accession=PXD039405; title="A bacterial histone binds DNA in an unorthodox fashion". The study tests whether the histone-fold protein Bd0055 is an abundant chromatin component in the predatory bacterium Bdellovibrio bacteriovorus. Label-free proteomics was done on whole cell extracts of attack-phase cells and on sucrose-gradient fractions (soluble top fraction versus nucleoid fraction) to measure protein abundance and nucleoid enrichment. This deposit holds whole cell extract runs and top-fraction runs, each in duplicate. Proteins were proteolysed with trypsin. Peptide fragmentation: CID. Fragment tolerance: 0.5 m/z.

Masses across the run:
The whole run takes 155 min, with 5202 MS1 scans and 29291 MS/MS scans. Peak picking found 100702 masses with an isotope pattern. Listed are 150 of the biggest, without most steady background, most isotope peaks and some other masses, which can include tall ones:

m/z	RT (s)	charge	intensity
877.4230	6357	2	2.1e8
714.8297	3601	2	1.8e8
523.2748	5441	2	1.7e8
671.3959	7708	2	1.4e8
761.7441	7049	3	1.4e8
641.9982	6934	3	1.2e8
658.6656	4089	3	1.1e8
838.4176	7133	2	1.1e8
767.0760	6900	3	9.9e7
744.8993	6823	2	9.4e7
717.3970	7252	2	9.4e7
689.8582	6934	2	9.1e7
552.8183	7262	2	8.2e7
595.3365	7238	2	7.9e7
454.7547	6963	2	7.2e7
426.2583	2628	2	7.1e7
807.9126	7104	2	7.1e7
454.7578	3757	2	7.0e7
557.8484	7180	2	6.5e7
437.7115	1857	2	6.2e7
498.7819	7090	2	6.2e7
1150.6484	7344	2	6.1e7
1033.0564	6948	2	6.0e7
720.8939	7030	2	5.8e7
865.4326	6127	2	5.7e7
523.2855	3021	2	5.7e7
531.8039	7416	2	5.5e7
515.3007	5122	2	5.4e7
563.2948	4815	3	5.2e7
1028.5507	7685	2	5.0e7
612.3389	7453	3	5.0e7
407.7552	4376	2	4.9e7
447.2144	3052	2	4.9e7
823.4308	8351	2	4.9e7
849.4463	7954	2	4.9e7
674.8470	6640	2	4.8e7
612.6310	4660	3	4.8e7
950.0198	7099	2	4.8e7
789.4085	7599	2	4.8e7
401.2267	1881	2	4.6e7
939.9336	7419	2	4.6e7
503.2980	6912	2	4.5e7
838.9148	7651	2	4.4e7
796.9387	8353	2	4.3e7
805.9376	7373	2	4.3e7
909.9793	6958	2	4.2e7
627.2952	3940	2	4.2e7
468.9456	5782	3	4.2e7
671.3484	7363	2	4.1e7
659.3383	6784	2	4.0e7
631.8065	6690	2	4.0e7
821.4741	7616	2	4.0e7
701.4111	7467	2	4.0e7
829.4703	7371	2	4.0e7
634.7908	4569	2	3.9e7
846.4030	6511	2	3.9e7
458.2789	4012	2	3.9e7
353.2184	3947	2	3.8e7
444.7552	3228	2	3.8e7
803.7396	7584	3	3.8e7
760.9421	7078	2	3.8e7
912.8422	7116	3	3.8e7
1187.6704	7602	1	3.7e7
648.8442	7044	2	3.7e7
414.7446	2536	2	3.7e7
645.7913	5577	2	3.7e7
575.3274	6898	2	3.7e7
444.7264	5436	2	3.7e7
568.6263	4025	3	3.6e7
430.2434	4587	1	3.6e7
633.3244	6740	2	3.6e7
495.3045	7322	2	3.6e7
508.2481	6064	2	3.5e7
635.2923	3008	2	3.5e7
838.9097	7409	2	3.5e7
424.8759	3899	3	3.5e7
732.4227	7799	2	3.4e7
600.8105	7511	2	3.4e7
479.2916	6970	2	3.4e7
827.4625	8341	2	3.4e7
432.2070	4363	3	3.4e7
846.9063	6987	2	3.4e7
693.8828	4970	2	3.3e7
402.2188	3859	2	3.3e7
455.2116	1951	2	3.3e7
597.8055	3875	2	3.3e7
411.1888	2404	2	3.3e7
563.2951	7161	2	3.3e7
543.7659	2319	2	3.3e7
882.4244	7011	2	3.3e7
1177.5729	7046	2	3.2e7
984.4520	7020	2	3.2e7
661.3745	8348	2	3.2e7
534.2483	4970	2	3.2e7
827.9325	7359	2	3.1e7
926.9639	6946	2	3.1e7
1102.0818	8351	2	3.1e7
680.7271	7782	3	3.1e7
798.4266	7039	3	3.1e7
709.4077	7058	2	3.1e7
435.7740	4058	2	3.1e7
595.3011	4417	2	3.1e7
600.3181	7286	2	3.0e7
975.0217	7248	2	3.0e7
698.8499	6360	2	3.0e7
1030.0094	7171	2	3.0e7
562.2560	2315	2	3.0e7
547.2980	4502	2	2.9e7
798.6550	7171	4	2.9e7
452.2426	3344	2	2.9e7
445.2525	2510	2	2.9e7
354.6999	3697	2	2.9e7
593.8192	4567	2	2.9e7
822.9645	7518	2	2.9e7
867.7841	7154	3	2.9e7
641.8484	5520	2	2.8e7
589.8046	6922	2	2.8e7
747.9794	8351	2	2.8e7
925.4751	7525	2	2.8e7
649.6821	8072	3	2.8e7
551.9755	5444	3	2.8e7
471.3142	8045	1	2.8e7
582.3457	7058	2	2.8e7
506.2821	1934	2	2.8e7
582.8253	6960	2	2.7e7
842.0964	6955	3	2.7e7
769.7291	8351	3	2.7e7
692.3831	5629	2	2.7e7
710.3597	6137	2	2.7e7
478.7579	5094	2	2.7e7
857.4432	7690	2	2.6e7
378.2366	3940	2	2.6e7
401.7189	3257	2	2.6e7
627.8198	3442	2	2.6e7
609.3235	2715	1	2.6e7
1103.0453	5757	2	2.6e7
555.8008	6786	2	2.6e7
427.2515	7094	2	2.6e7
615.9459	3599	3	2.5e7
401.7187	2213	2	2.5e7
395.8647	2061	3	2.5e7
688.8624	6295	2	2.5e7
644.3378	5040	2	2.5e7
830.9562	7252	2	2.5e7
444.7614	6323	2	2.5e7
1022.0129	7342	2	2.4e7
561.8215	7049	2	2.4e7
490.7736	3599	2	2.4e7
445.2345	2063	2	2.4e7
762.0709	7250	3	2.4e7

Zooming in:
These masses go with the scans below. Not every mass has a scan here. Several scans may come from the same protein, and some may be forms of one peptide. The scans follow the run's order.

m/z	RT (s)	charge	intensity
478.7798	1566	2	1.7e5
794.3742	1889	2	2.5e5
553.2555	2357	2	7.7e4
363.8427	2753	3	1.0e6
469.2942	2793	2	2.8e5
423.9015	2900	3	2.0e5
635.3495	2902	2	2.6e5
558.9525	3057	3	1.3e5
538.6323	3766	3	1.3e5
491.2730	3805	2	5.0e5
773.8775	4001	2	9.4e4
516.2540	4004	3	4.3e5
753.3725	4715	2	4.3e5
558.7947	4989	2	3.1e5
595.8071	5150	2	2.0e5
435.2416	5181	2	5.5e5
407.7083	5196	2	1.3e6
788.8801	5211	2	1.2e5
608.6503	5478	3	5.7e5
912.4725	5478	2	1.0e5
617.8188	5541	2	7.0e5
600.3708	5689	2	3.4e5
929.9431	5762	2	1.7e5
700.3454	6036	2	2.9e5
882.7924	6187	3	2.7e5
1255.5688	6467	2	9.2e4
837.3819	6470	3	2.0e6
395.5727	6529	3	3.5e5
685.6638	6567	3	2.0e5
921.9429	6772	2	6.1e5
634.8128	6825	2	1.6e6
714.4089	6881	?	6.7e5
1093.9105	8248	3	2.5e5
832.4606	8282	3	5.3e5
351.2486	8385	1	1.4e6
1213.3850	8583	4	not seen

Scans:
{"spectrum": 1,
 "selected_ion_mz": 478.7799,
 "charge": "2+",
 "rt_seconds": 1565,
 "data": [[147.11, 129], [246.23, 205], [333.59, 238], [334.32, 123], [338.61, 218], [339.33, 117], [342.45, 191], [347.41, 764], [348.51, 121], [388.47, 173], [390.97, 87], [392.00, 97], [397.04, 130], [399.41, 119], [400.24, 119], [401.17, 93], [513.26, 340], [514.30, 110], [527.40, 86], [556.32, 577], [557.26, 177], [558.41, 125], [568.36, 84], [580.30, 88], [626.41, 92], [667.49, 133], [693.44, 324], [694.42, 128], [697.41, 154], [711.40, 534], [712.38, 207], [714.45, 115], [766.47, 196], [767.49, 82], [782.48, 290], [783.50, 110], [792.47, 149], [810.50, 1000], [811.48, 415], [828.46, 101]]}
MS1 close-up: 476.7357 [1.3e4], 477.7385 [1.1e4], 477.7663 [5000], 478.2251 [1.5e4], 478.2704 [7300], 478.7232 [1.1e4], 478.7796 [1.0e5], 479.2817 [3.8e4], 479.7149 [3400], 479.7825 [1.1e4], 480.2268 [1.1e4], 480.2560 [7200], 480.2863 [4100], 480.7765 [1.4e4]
Annotated peaks:
147.11 → y1
246.23 → y2
347.41 → y3
399.41 → b3
513.26 → b4
514.30 → b4+i
558.41 → y5
693.44 → b6-H2O
697.41 → y6-NH3
711.40 → b6
712.38 → b6+i
714.45 → y6
782.48 → a7
792.47 → b7-H2O
810.50 → b7
811.48 → b7+i
Assignment: LERNPTVK (0.99)

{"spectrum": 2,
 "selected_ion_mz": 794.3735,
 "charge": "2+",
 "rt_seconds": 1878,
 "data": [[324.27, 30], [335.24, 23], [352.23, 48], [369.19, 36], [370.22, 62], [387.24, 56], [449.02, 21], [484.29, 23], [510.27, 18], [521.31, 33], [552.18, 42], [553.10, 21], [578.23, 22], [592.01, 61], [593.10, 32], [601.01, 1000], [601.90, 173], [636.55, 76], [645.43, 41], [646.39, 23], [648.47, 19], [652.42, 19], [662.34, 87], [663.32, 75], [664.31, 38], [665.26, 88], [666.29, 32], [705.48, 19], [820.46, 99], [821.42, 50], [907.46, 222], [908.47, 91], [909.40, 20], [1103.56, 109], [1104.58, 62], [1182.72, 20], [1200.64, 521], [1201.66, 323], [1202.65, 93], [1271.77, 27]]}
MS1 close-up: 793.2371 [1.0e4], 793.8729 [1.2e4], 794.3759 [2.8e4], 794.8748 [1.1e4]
Annotated peaks: none
Assignment: none found

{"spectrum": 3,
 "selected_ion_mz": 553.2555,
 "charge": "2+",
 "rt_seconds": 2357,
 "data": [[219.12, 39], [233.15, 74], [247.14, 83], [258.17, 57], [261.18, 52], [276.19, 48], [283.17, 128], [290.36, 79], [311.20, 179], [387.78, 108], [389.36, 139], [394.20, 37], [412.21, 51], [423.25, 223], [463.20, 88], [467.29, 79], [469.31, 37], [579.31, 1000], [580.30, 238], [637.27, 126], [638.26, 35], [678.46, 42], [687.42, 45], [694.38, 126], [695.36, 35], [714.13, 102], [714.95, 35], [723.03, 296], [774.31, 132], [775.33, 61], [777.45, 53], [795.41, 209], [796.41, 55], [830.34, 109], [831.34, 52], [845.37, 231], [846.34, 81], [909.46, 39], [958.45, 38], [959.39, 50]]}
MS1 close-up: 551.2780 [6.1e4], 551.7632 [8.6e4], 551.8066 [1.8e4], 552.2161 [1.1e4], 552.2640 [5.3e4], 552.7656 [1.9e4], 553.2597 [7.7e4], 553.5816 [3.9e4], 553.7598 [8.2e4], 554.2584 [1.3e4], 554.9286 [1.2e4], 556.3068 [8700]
Annotated peaks:
283.17 → a2
290.36 → y5^2
311.20 → b2
389.36 → y7-H2O^2
394.20 → b3-H2O
412.21 → b3
579.31 → y5
580.30 → y5+i
694.38 → y6
695.36 → y6+i
777.45 → y7-H2O
795.41 → y7
796.41 → y7+i
958.45 → y8
Assignment: M[Oxidation]YTDPGHIR (0.95)

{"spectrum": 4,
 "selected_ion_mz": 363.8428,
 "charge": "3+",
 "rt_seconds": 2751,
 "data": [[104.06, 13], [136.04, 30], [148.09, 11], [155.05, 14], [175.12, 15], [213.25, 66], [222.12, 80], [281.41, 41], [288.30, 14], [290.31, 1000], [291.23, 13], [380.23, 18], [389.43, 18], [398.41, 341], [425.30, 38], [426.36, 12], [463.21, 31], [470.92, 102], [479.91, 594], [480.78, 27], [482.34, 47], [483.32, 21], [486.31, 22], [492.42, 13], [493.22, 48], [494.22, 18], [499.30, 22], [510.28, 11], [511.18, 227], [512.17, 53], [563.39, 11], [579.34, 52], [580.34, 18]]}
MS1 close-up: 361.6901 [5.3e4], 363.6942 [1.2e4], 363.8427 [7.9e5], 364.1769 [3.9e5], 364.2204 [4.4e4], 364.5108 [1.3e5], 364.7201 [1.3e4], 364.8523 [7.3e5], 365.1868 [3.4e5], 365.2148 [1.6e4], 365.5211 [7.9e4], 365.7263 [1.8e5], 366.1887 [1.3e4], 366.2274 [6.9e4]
Annotated peaks:
136.04 → imm Y
213.25 → y3^2
290.31 → y5^2
398.41 → y7^2
425.30 → y3
426.36 → y3+i
470.92 → y8-H2O^2
479.91 → y8^2
482.34 → y4
493.22 → b4-H2O
494.22 → b4-H2O+i
511.18 → b4
512.17 → b4+i
579.34 → y5
580.34 → y5+i
Assignment: MYTDPGHIR (0.99)

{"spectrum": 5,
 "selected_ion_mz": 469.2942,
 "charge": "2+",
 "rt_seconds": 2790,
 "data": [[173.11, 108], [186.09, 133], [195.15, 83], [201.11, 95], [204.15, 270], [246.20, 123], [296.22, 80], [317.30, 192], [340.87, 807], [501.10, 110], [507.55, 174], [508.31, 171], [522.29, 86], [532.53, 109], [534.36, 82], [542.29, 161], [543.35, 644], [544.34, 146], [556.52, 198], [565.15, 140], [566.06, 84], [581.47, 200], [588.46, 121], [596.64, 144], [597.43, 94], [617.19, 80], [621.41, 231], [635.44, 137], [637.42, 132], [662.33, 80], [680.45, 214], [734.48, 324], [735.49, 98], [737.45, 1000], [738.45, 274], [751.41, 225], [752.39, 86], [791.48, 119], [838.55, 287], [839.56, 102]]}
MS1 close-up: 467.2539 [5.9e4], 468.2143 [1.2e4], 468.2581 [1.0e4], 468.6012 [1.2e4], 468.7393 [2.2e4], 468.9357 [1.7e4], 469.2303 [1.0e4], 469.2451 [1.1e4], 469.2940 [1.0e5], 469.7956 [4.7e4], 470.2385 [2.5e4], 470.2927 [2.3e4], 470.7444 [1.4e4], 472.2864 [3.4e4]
Annotated peaks:
173.11 → a2
186.09 → y2-H2O
201.11 → b2
204.15 → y2
317.30 → y3
340.87 → y6^2
543.35 → y5
544.34 → y5+i
621.41 → b6
662.33 → y6-H2O
680.45 → y6
734.48 → b7
735.49 → b7+i
737.45 → y7
738.45 → y7+i
791.48 → b8
838.55 → y8
839.56 → y8+i
Assignment: VTGHLLIGK (0.99)

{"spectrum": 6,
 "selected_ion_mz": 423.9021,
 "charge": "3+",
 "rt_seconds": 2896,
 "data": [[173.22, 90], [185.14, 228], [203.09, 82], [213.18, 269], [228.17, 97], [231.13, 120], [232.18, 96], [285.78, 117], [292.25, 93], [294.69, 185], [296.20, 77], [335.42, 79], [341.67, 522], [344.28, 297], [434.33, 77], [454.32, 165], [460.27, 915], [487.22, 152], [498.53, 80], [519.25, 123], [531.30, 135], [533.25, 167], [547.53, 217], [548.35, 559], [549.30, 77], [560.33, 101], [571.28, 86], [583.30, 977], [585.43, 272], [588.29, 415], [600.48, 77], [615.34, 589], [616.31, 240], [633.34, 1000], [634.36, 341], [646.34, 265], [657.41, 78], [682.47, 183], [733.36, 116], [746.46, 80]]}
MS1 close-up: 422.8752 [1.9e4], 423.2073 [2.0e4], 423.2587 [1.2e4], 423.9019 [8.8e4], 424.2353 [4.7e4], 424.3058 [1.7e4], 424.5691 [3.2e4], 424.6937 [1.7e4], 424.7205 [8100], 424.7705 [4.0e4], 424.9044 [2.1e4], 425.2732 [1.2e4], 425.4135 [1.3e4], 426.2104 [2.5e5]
Annotated peaks:
292.25 → b5^2
294.69 → y5^2
335.42 → y6-H2O^2
341.67 → b6^2
344.28 → y6^2
434.33 → b8^2
454.32 → b4
460.27 → y4
548.35 → b10^2
571.28 → y5-NH3
583.30 → b5
588.29 → y5
682.47 → b6
Assignment: RSPIEVQGEVR (0.99)

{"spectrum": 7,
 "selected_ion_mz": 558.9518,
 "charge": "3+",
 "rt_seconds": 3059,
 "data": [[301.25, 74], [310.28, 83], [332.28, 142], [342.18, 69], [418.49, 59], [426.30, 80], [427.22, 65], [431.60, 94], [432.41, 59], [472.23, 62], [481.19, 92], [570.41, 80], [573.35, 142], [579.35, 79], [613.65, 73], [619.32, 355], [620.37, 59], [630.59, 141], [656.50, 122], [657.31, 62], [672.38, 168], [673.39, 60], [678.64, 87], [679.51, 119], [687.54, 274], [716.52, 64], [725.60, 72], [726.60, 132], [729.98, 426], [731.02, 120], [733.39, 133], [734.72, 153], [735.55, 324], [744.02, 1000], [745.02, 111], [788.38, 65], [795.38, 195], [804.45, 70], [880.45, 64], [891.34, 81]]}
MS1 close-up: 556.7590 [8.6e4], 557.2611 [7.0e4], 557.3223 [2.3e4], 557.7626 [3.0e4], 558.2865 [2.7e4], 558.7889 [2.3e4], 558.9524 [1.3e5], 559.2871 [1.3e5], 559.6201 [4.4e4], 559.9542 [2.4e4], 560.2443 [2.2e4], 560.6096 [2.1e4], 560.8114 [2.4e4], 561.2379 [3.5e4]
Annotated peaks:
310.28 → y6^2
332.28 → y3
570.41 → b10-H2O^2
579.35 → b10^2
619.32 → y6
620.37 → y6+i
630.59 → y11^2
672.38 → b12^2
687.54 → y12^2
733.39 → y7
744.02 → y13^2
795.38 → b7
880.45 → y8
Assignment: STLNHIEFNTADGKK (0.99)

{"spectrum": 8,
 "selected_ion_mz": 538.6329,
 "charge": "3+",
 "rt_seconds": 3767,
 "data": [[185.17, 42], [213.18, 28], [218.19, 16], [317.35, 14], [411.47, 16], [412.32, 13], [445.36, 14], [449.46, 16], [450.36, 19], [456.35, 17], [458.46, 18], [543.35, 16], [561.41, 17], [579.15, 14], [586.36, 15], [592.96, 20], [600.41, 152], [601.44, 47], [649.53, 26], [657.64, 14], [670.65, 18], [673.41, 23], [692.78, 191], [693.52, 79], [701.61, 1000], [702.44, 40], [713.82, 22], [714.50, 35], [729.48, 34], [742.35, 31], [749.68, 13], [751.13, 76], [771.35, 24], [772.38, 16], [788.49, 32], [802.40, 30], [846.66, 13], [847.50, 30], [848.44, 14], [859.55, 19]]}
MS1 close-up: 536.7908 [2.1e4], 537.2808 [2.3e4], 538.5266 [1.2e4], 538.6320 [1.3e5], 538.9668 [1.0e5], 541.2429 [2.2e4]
Annotated peaks:
185.17 → a2
213.18 → b2
592.96 → b11^2
600.41 → y6
601.44 → y6+i
692.78 → y13-NH3^2 or y13-H2O^2
701.61 → y13^2
714.50 → b6
729.48 → y7
751.13 → y14^2
771.35 → b7
Assignment: LVSREEGNEGILVAK (0.99)

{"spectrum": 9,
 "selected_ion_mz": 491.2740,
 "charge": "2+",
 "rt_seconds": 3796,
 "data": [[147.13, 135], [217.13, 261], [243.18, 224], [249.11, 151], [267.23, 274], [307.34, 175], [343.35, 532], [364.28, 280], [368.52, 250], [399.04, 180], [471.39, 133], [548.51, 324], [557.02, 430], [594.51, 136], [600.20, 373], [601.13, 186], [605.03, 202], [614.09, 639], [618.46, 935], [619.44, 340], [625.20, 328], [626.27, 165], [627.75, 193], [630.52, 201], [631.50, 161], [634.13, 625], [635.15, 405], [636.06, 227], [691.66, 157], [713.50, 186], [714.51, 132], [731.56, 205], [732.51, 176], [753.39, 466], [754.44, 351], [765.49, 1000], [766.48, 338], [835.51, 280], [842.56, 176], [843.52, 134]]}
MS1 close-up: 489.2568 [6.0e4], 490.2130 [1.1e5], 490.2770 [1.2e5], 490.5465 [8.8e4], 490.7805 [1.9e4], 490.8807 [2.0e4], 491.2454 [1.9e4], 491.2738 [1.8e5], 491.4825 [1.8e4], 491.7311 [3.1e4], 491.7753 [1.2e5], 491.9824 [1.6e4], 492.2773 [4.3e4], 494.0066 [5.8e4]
Annotated peaks:
147.13 → y1
217.13 → b2
343.35 → y3
364.28 → b3
471.39 → y4
618.46 → y5
619.44 → y5+i
765.49 → y6
766.48 → y6+i
835.51 → b7
Assignment: TDFFKPVK (0.99)

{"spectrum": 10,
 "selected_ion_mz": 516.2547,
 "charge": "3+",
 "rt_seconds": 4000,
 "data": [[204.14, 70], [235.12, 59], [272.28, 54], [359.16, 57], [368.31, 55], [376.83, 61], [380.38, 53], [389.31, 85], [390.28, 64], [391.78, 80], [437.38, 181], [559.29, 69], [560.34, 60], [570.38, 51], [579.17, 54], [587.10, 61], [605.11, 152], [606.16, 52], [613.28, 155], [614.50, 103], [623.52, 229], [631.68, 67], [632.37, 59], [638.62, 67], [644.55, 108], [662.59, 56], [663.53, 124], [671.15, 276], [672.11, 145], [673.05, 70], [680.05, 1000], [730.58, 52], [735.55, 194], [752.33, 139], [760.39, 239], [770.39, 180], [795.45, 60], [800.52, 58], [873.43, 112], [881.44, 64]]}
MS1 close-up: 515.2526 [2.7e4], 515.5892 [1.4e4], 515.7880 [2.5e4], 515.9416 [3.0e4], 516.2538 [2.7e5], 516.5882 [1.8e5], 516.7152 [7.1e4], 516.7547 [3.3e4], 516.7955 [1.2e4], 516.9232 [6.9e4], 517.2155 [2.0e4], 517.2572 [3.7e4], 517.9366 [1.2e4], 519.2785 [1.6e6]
Relative to scan 7, the neutral mass is about 128.09 Da lighter. The peaks in common include scan 7's b7. Moved by the same mass, divided by the ion's charge: that scan's y3 to 204.14 (y2 here), y8 to 752.33 (y7 here), y12^2 to 623.52 (y11^2 here), y13^2 to 680.05 (y12^2 here).
Annotated peaks:
204.14 → y2
376.83 → y7^2
389.31 → b7-H2O^2
570.38 → b10-H2O^2
623.52 → y11^2
663.53 → b12-H2O^2
680.05 → y12^2
730.58 → y13^2
752.33 → y7
795.45 → b7
881.44 → y8
Assignment: STLNHIEFNTADGK (0.99)

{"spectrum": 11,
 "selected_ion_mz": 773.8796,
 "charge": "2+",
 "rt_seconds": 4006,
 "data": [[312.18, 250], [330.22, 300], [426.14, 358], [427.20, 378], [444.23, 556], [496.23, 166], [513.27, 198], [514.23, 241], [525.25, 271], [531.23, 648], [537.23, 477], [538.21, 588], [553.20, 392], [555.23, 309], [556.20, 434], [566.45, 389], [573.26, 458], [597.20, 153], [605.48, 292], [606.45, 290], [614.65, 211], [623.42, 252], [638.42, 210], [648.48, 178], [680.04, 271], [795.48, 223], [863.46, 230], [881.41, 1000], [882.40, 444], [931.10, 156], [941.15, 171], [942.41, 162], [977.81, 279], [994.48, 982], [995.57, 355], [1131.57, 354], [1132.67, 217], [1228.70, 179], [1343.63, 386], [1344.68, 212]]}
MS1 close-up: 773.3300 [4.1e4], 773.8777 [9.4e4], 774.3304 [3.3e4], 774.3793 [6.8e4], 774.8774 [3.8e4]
Same neutral mass as scan 10, at another charge and at about the same time. Recurring here: scan 10's b7, y8, y11^2 and y12^2.
Annotated peaks:
525.25 → a5
553.20 → b5
566.45 → y10^2
605.48 → y6
623.42 → y11^2
638.42 → a6
648.48 → b6-H2O
680.04 → y12^2
795.48 → b7
863.46 → y8-H2O
881.41 → y8
882.40 → y8+i
942.41 → b8
994.48 → y9
995.57 → y9+i
1131.57 → y10
1132.67 → y10+i
1228.70 → b11
1343.63 → b12
1344.68 → b12+i
Assignment: STLNHIEFNTADGK (0.99)

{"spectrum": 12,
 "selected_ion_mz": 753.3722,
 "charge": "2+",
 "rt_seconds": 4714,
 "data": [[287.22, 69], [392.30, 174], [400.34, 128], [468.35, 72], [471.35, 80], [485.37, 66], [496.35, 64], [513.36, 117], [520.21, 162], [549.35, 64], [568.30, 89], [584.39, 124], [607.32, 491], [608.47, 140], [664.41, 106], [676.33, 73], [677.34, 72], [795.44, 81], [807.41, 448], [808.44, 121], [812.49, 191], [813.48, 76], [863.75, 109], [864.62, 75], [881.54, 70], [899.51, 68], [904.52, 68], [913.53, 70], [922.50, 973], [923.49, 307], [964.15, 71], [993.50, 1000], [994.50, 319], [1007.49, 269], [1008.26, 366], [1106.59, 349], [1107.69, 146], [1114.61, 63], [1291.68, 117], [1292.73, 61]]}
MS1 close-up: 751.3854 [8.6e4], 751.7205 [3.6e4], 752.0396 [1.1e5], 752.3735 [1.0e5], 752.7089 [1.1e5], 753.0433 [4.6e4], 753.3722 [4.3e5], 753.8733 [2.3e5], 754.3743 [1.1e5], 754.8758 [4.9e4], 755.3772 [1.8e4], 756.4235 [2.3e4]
Annotated peaks:
392.30 → y3
400.34 → b4
485.37 → a5
496.35 → b5-NH3
513.36 → b5
520.21 → y4
584.39 → b6
607.32 → y5
608.47 → y5+i
676.33 → y6-H2O
795.44 → b8-NH3
807.41 → y7
808.44 → y7+i
812.49 → b8
813.48 → b8+i
881.54 → b9-H2O
899.51 → b9
904.52 → y8-H2O
922.50 → y8
923.49 → y8+i
993.50 → y9
994.50 → y9+i
1106.59 → y10
1107.69 → y10+i
1114.61 → b11
1291.68 → y12
1292.73 → y12+i
Assignment: ITGQLADLSSQGC[Carbamidomethyl]R (0.99)

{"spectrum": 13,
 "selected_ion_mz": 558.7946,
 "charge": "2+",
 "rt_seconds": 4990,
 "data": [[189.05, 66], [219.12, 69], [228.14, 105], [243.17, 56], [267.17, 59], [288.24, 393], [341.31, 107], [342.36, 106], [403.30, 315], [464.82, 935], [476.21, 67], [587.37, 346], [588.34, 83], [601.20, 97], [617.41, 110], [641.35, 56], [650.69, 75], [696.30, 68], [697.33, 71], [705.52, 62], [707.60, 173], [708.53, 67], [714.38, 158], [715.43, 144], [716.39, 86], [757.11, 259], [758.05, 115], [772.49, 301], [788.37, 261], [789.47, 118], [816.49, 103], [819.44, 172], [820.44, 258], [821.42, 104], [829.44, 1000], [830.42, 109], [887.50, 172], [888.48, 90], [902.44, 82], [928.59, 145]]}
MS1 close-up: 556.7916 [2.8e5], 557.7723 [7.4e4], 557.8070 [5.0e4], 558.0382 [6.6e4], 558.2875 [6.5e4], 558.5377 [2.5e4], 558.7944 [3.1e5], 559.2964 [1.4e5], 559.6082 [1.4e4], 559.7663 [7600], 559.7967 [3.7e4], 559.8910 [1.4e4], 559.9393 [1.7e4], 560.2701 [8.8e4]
Annotated peaks:
189.05 → b2
288.24 → y2
403.30 → y3
464.82 → y9^2
587.37 → y5
588.34 → y5+i
601.20 → b7
696.30 → b8-H2O
697.33 → b8-NH3
714.38 → b8
715.43 → y6
716.39 → y6+i
772.49 → y7
829.44 → y8
830.42 → y8+i
928.59 → y9
Assignment: GMVGGQAIDLR (0.99)

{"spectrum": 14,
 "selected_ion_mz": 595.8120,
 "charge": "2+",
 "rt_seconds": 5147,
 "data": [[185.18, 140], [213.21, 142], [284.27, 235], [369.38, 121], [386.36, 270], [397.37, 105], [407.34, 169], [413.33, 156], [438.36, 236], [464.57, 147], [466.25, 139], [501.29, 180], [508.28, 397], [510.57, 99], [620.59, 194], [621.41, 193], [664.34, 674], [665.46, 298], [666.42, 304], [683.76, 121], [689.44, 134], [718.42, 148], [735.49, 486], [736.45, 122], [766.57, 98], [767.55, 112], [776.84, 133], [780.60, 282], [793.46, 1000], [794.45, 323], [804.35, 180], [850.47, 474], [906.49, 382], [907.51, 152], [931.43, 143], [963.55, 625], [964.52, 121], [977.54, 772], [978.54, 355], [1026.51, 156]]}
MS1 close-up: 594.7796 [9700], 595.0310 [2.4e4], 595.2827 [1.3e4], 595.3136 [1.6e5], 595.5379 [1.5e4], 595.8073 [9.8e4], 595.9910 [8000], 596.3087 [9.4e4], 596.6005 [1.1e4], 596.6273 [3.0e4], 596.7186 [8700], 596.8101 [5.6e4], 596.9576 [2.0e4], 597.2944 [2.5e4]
Annotated peaks:
407.34 → y3
438.36 → b4-H2O
508.28 → y4
621.41 → y5
666.42 → b6-NH3
718.42 → y6-NH3
735.49 → y6
736.45 → y6+i
766.57 → b7-H2O
767.55 → b7-NH3
850.47 → y7
963.55 → y8
964.52 → y8+i
1026.51 → b9-H2O
Assignment: QVLDNLTMEK (0.90)

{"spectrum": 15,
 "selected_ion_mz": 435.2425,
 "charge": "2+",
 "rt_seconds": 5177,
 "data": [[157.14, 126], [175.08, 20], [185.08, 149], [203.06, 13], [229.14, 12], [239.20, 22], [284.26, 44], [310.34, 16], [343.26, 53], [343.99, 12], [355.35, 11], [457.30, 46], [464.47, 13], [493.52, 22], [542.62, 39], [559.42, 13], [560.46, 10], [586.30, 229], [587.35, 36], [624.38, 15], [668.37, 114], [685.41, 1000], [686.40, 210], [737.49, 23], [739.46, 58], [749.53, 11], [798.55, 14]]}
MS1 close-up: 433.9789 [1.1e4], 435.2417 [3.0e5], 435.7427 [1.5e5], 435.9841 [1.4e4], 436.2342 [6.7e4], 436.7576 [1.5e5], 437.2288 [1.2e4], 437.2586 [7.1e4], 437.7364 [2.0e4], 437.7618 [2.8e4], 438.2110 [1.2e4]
Annotated peaks:
157.14 → a2
185.08 → b2
284.26 → b3
343.26 → y5^2
457.30 → y3
586.30 → y4
587.35 → y4+i
668.37 → y5-NH3
685.41 → y5
686.40 → y5+i
Assignment: ALVEFYK (0.99)

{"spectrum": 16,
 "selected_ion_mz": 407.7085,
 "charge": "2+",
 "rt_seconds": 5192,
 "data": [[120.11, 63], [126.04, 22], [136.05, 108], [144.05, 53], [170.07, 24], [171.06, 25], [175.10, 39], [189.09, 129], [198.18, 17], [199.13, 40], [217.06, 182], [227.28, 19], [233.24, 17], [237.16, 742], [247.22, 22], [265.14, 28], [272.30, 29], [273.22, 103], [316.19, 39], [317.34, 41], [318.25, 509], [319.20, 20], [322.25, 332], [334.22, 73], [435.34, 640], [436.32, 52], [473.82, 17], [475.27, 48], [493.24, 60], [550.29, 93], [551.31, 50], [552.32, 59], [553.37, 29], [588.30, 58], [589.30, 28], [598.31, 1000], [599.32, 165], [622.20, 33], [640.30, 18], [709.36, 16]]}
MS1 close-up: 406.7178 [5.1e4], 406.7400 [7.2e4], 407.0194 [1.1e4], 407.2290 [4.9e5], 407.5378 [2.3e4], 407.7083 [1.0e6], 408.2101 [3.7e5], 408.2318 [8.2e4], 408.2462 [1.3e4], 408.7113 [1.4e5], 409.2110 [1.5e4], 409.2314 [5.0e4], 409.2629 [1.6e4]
Annotated peaks: none
Assignment: no confident match

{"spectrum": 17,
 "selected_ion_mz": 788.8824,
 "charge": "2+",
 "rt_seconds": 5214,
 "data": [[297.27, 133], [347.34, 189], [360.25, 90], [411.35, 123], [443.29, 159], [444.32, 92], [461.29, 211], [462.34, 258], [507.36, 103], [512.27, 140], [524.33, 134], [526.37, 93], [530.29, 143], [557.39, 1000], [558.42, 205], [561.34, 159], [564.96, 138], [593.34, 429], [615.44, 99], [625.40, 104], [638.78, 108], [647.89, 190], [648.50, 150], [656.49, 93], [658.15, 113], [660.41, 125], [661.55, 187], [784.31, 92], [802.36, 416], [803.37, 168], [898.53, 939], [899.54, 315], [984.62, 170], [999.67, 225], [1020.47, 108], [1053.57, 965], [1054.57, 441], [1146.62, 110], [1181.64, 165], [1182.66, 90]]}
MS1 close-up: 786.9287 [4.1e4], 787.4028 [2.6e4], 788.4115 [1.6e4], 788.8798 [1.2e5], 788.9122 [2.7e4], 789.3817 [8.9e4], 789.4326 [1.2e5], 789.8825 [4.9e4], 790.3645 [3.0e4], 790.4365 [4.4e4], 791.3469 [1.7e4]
Annotated peaks:
443.29 → y4-NH3
557.39 → y5
558.42 → y5+i
898.53 → y8
899.54 → y8+i
999.67 → y9
1020.47 → b9
1146.62 → y10
Assignment: FAPDM[Oxidation]TPEDPTIVK (0.90)

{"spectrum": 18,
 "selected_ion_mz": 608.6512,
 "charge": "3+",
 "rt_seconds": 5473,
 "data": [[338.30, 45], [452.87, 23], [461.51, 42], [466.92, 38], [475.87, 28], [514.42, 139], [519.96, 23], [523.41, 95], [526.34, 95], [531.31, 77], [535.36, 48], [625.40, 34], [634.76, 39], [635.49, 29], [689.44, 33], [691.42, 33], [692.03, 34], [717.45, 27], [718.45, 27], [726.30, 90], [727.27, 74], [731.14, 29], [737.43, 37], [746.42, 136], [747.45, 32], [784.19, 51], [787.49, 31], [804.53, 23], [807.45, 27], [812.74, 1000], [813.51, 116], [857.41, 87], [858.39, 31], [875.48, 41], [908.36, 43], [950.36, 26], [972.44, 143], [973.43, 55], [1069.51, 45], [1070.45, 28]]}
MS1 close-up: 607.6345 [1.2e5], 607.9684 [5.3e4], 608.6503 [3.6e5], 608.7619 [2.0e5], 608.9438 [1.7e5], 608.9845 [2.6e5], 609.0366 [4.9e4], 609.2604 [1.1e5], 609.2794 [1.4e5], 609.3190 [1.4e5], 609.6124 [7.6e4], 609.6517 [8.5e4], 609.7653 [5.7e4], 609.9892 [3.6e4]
Annotated peaks:
338.30 → y6^2
523.41 → y14^3
634.76 → y11^2
784.19 → y14^2
812.74 → y15^2
Assignment: SLGNAIYLSDDADTIKK (0.90)

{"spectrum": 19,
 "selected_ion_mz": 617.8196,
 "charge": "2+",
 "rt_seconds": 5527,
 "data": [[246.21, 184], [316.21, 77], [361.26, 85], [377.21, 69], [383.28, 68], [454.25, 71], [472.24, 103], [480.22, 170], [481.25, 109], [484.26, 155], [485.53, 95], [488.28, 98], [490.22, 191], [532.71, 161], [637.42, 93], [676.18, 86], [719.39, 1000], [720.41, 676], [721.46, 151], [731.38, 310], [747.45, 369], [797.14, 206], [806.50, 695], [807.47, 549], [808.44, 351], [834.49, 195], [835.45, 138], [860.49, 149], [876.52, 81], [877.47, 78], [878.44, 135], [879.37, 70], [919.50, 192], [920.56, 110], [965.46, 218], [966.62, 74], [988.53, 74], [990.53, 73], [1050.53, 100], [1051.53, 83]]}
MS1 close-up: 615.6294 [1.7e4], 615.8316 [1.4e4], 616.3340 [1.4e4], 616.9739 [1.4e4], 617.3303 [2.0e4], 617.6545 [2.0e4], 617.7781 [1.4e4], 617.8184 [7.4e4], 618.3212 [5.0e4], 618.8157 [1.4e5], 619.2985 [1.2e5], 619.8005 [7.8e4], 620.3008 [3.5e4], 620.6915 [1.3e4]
Annotated peaks: none
Assignment: none found

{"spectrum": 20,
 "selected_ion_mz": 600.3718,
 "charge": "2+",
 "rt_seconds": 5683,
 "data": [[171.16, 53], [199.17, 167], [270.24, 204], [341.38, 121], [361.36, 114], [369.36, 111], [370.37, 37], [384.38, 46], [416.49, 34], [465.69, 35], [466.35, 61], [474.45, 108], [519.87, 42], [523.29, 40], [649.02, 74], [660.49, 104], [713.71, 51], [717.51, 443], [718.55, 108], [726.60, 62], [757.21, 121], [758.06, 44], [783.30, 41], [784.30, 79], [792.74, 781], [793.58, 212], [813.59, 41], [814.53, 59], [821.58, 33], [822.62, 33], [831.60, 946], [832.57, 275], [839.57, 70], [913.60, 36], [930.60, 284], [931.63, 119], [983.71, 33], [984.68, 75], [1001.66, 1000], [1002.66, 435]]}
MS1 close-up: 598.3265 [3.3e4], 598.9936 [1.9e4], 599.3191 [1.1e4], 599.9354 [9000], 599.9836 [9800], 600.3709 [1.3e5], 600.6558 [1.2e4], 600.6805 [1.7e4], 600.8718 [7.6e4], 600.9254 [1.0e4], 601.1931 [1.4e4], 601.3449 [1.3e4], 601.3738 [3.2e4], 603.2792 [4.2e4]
Annotated peaks:
171.16 → a2
199.17 → b2
270.24 → b3
341.38 → a4
361.36 → y3
369.36 → b4
370.37 → b4+i
416.49 → y8^2
466.35 → b5-NH3
474.45 → y4
523.29 → b6-NH3
660.49 → y6
717.51 → y7
718.55 → y7+i
726.60 → b8
813.59 → y8-H2O
814.53 → y8-NH3
821.58 → b9-H2O
831.60 → y8
832.57 → y8+i
839.57 → b9
913.60 → y9-NH3
930.60 → y9
931.63 → y9+i
983.71 → y10-H2O
984.68 → y10-NH3
1001.66 → y10
1002.66 → y10+i
Assignment: VVAVNGSVLTIK (0.99)

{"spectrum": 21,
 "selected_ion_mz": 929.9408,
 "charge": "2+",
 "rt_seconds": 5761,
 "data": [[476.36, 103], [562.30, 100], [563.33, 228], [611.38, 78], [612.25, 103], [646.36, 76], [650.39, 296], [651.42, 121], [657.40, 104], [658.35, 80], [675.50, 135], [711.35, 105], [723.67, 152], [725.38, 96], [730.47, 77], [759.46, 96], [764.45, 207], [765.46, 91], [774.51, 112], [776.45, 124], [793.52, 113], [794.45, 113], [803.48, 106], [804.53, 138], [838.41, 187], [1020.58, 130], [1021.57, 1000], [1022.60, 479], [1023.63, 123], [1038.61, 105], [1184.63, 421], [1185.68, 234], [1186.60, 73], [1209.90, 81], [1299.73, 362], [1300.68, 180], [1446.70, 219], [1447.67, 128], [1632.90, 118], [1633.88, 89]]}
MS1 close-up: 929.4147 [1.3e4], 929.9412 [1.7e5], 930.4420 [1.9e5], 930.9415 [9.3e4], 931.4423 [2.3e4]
Annotated peaks:
476.36 → y4
563.33 → y5
650.39 → y6
651.42 → y6+i
657.40 → b6-H2O
675.50 → b6
764.45 → y7
765.46 → y7+i
803.48 → y8-H2O
838.41 → b7
1020.58 → b9-H2O
1021.57 → y10
1022.60 → y10+i
1038.61 → b9
1184.63 → y11
1185.68 → y11+i
1299.73 → y12
1300.68 → y12+i
1446.70 → y13
1447.67 → y13+i
1632.90 → y15
1633.88 → y15+i
Assignment: LLGEM[Oxidation]DYVTGNSSSELK (0.99)

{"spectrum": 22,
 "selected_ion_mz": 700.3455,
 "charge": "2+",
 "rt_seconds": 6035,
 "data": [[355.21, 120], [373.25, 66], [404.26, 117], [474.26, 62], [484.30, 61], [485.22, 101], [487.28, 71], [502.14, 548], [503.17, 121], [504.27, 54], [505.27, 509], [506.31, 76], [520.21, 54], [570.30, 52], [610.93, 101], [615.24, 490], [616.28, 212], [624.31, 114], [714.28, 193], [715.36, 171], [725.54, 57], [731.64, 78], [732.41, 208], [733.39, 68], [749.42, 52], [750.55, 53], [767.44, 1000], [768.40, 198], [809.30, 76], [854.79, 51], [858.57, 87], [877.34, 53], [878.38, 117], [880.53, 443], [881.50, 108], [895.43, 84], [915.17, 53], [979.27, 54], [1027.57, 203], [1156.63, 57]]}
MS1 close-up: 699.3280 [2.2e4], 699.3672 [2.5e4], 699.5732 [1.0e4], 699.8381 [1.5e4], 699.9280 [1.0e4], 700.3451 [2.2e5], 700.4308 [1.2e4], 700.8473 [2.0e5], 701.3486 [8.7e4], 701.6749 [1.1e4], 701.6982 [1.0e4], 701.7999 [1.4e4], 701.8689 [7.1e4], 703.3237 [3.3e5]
Annotated peaks:
355.21 → b3-H2O
373.25 → b3
404.26 → y3
487.28 → y4-H2O
502.14 → b4-H2O
505.27 → y4
506.31 → y4+i
520.21 → b4
615.24 → b5-H2O
714.28 → b6-H2O
732.41 → b6
733.39 → b6+i
749.42 → y6-H2O
750.55 → y6-NH3
767.44 → y6
768.40 → y6+i
877.34 → b7-H2O
878.38 → b7-NH3
880.53 → y7
881.50 → y7+i
895.43 → b7
1027.57 → y8
1156.63 → y9
Assignment: ENEFLVYTQTR (0.99)

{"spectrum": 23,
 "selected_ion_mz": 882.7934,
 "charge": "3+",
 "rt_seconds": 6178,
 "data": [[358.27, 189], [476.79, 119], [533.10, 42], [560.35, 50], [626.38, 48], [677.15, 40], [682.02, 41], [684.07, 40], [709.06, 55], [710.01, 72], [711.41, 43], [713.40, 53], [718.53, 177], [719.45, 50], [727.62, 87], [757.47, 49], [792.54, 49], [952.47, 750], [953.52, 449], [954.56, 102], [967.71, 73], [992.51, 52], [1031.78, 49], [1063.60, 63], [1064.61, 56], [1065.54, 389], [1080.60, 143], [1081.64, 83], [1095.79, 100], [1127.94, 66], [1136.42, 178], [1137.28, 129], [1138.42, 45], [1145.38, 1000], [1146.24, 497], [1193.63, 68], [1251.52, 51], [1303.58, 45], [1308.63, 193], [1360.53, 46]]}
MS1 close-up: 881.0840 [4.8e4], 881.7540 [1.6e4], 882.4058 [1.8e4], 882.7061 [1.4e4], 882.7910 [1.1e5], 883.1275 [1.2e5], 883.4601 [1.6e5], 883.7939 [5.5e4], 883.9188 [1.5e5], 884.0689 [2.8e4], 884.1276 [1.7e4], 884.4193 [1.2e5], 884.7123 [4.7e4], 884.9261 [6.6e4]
Annotated peaks:
358.27 → y4
476.79 → y10^2
626.38 → b11^2
713.40 → y7
718.53 → b13-H2O^2
727.62 → b13^2
952.47 → y10
953.52 → y10+i
967.71 → b18^2
992.51 → b9-H2O
1031.78 → b19^2
1063.60 → y11-NH3
1080.60 → y11
1081.64 → y11+i
1095.79 → b20^2
1136.42 → b21-H2O^2 or b21-NH3^2
1145.38 → b21^2
1251.52 → b11
Assignment: GEGQHPLYQQLTTLQPAAQQVPGGK (0.90)

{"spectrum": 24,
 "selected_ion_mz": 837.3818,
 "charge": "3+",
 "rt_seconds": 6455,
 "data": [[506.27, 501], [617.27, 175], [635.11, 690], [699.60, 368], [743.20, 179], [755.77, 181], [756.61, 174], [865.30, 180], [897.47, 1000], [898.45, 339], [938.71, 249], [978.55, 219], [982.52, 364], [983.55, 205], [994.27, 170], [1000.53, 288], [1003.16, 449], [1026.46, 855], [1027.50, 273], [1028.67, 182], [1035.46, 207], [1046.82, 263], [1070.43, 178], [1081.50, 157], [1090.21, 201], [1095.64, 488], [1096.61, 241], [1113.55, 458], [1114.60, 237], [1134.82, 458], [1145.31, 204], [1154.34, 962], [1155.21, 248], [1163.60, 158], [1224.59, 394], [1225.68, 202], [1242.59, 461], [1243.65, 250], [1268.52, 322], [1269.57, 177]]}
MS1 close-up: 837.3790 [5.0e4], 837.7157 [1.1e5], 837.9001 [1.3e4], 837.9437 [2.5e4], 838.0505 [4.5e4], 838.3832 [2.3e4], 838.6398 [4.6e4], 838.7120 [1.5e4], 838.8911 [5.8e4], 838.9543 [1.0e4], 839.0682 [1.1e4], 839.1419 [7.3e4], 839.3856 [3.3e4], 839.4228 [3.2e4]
Annotated peaks:
506.27 → y6
617.27 → y7-H2O
635.11 → y13^2 or y7
699.60 → y14^2
743.20 → b13^2
755.77 → y15^2
865.30 → b15^2
897.47 → y9
898.45 → y9+i
938.71 → b16^2
1000.53 → b8
1003.16 → b17^2
1026.46 → y10
1027.50 → y10+i
1046.82 → b18^2
1070.43 → y20^2
1090.21 → b19^2
1113.55 → b9
1114.60 → b9+i
1134.82 → y21^2
1154.34 → b21^2 or y11
1224.59 → b10-H2O
1225.68 → b10-H2O+i
1242.59 → b10
1243.65 → b10+i
1268.52 → y13
1269.57 → y13+i
Assignment: EIETYHNLLEGGQEDFESSGAGK (0.99)

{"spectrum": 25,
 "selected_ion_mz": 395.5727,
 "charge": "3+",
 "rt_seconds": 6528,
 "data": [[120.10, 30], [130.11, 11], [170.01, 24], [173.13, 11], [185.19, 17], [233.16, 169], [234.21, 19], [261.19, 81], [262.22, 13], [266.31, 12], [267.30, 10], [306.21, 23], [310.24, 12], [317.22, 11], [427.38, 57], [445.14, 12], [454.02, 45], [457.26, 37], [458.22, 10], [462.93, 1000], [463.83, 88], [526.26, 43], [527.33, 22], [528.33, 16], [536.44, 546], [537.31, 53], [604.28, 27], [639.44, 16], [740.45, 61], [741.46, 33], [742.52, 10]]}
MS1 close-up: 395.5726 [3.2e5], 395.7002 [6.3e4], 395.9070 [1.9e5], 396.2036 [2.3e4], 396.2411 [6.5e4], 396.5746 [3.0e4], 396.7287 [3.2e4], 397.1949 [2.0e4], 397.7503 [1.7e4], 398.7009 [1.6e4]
Annotated peaks:
120.10 → imm F
233.16 → a2
261.19 → b2
454.02 → y8-H2O^2
462.93 → y8^2
526.26 → y4
536.44 → y9^2
639.44 → y5
740.45 → y6
741.46 → y6+i
Assignment: LFAITLEIHK (0.99)

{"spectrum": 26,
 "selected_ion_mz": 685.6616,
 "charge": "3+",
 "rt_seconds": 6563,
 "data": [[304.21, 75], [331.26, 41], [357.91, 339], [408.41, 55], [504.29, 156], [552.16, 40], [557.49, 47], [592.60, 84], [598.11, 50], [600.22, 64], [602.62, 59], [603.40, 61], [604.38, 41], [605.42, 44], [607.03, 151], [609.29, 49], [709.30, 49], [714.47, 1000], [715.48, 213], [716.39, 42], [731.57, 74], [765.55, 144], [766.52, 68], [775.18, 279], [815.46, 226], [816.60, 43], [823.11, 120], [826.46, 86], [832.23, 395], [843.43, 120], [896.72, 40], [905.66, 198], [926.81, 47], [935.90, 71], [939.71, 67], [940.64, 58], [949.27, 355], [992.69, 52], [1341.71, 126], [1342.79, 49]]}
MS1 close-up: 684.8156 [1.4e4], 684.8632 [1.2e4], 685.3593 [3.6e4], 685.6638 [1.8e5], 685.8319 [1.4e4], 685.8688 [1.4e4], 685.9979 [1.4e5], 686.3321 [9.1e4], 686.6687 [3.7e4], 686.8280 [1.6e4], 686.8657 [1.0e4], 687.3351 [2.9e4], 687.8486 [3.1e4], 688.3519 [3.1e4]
Annotated peaks:
304.21 → y2
357.91 → y6^2
408.41 → y7^2
504.29 → y4
709.30 → b7
714.47 → y6
715.48 → y6+i
731.57 → y12^2
775.18 → y13^2
815.46 → y7
816.60 → y7+i
823.11 → y14-H2O^2
832.23 → y14^2
905.66 → y15^2
949.27 → y16^2
992.69 → y17^2
1341.71 → b12
1342.79 → b12+i
Assignment: ASSFNSDFRDLTPIAEER (0.99)

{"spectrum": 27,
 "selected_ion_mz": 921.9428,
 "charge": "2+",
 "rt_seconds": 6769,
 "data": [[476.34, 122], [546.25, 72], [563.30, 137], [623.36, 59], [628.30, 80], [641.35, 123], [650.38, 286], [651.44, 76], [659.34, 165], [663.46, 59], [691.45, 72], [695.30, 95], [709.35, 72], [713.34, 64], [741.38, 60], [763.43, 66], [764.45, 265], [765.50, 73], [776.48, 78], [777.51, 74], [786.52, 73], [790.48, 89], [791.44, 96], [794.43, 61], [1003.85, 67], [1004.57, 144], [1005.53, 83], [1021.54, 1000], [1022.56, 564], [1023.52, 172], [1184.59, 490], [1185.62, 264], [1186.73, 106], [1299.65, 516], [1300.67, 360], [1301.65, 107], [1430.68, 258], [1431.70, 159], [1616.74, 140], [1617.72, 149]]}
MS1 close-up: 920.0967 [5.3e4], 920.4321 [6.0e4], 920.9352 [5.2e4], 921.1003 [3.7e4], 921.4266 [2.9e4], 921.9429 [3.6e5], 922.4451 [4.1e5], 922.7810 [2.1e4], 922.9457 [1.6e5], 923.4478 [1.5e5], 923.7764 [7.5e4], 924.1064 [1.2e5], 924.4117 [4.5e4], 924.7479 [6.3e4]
Relative to scan 21, the neutral mass is about 16.00 Da lighter. Shared peaks include that scan's y4, y5, y6, y7, y10, y11 and y12. Moved by the same mass: that scan's b6 to 659.34, y13 to 1430.68, y15 to 1616.74.
Annotated peaks:
476.34 → y4
546.25 → y5-NH3
563.30 → y5
641.35 → b6-H2O
650.38 → y6
651.44 → y6+i
659.34 → b6
764.45 → y7
765.50 → y7+i
794.43 → a7
1004.57 → y10-NH3 or b9-H2O
1021.54 → y10
1184.59 → y11
1185.62 → y11+i
1299.65 → y12
1300.67 → y12+i
1430.68 → y13
1431.70 → y13+i
1616.74 → y15
1617.72 → y15+i
Assignment: LLGEMDYVTGNSSSELK (0.99)

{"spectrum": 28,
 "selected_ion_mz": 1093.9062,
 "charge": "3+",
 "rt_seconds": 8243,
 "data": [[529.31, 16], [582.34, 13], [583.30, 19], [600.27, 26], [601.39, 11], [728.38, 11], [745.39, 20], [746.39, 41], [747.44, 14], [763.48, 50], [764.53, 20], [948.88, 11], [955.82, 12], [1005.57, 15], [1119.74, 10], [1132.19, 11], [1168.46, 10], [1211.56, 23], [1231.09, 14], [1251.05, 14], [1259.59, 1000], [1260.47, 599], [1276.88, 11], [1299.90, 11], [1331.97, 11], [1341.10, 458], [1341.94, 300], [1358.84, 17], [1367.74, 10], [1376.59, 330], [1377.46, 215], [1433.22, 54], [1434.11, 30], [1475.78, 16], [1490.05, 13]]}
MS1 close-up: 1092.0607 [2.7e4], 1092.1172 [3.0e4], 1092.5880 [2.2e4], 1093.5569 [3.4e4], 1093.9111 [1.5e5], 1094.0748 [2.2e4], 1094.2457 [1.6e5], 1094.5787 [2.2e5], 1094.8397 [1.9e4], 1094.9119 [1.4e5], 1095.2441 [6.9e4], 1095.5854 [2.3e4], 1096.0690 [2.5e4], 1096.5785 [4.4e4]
Annotated peaks: none
Assignment: none found

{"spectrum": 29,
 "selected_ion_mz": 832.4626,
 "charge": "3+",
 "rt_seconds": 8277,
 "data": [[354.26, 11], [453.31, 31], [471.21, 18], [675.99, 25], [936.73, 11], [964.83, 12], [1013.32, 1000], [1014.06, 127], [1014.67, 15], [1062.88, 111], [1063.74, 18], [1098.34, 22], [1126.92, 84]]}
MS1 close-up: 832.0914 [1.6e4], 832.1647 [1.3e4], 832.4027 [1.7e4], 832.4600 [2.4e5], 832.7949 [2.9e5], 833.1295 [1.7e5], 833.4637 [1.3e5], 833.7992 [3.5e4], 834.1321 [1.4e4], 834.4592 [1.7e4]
Annotated peaks: none
Assignment: no confident match

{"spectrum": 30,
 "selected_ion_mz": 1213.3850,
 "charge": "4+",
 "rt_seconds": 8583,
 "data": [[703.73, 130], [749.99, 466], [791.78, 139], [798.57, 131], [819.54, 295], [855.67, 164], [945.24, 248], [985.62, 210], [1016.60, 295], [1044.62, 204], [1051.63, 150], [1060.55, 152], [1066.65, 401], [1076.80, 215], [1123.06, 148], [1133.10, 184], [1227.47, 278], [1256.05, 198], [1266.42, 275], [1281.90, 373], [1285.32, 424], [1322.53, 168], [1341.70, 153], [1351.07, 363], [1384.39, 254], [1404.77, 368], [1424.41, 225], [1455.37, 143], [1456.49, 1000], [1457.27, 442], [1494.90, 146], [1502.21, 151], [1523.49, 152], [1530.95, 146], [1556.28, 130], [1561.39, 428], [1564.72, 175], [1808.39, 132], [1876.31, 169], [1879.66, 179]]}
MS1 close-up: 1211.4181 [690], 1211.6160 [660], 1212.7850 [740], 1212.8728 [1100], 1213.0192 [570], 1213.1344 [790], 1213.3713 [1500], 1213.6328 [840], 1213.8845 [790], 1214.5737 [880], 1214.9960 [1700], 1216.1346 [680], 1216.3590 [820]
Annotated peaks: none
Assignment: no confident match

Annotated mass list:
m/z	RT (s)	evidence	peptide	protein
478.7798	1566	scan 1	LERNPTVK	trpS
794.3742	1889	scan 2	unknown	-
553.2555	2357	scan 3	M[Oxidation]YTDPGHIR	trpS
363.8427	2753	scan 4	MYTDPGHIR	trpS
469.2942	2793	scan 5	VTGHLLIGK	yugS
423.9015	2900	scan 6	RSPIEVQGEVR	yugS
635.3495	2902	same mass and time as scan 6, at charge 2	RSPIEVQGEVR	yugS
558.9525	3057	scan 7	STLNHIEFNTADGKK	btuE
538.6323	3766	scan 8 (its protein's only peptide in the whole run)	LVSREEGNEGILVAK	Class III signal peptide-containing protein (A0A1Z3N6L6) (rests on one peptide)
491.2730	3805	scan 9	TDFFKPVK	trpS
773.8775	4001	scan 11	STLNHIEFNTADGK	btuE
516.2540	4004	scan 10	STLNHIEFNTADGK	btuE
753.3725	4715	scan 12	ITGQLADLSSQGC[Carbamidomethyl]R	yugS
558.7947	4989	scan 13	GMVGGQAIDLR	yqiD
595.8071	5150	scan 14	QVLDNLTMEK	KRT9 of Homo sapiens (or a close relative), a contaminant
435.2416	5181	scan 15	ALVEFYK	Uncharacterized protein (Q6MMM5)
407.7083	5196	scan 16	unknown	-
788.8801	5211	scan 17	FAPDM[Oxidation]TPEDPTIVK	btuE
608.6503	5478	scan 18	SLGNAIYLSDDADTIKK	trpS
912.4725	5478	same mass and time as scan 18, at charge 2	SLGNAIYLSDDADTIKK	trpS
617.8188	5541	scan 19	unknown	-
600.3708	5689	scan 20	VVAVNGSVLTIK	Putative formyltransferase (Q6MMF2)
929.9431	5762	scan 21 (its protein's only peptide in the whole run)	LLGEM[Oxidation]DYVTGNSSSELK	DUF3299 domain-containing protein (Q6MNX1) (rests on one peptide)
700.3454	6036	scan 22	ENEFLVYTQTR	Uncharacterized protein (Q6MMM5)
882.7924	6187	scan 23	GEGQHPLYQQLTTLQPAAQQVPGGK	btuE
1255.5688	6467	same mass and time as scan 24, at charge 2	EIETYHNLLEGGQEDFESSGAGK	KRT9 of Homo sapiens (or a close relative), a contaminant
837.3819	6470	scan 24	EIETYHNLLEGGQEDFESSGAGK	KRT9 of Homo sapiens (or a close relative), a contaminant
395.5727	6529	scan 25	LFAITLEIHK	yugS
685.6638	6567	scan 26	ASSFNSDFRDLTPIAEER	Putative formyltransferase (Q6MMF2)
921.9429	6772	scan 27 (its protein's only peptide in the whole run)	LLGEMDYVTGNSSSELK	DUF3299 domain-containing protein (Q6MNX1) (rests on one peptide)
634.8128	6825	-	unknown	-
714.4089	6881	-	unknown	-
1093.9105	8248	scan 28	unknown	-
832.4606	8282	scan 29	unknown	-
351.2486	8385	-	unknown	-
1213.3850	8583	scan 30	unknown	-

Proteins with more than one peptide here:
- Scans 1, 3, 4, 9 and 18: 4 peptides of Tryptophan--tRNA ligase (trpS, Q6MQG1). These scans cover residues 104-111, 172-179, 200-216 and 221-229 of its 331 residues.
- Scans 5, 6, 12 and 25: 4 peptides of Hemolysin (yugS, Q6MQ43). These scans cover residues 134-147, 163-182 and 211-220 of its 225 residues.
- Scans 7, 10, 11, 17 and 23: 4 peptides of Glutathione peroxidase (btuE, Q6MQX6). These scans cover residues 2-16, 100-124 and 161-174 of its 182 residues.
- Scans 14 and 24: 2 peptides of Keratin, type I cytoskeletal 9 (KRT9, P35527, Homo sapiens), a common contaminant. These scans cover residues 262-271 and 450-472 of its 623 residues.
- Scans 15 and 22: 2 peptides of Uncharacterized protein (Bd1601, Q6MMM5). These scans cover residues 13-19 and 316-326 of its 376 residues.
- Scans 20 and 26: 2 peptides of Putative formyltransferase (Bd1681, Q6MMF2). These scans cover residues 35-52 and 261-272 of its 295 residues.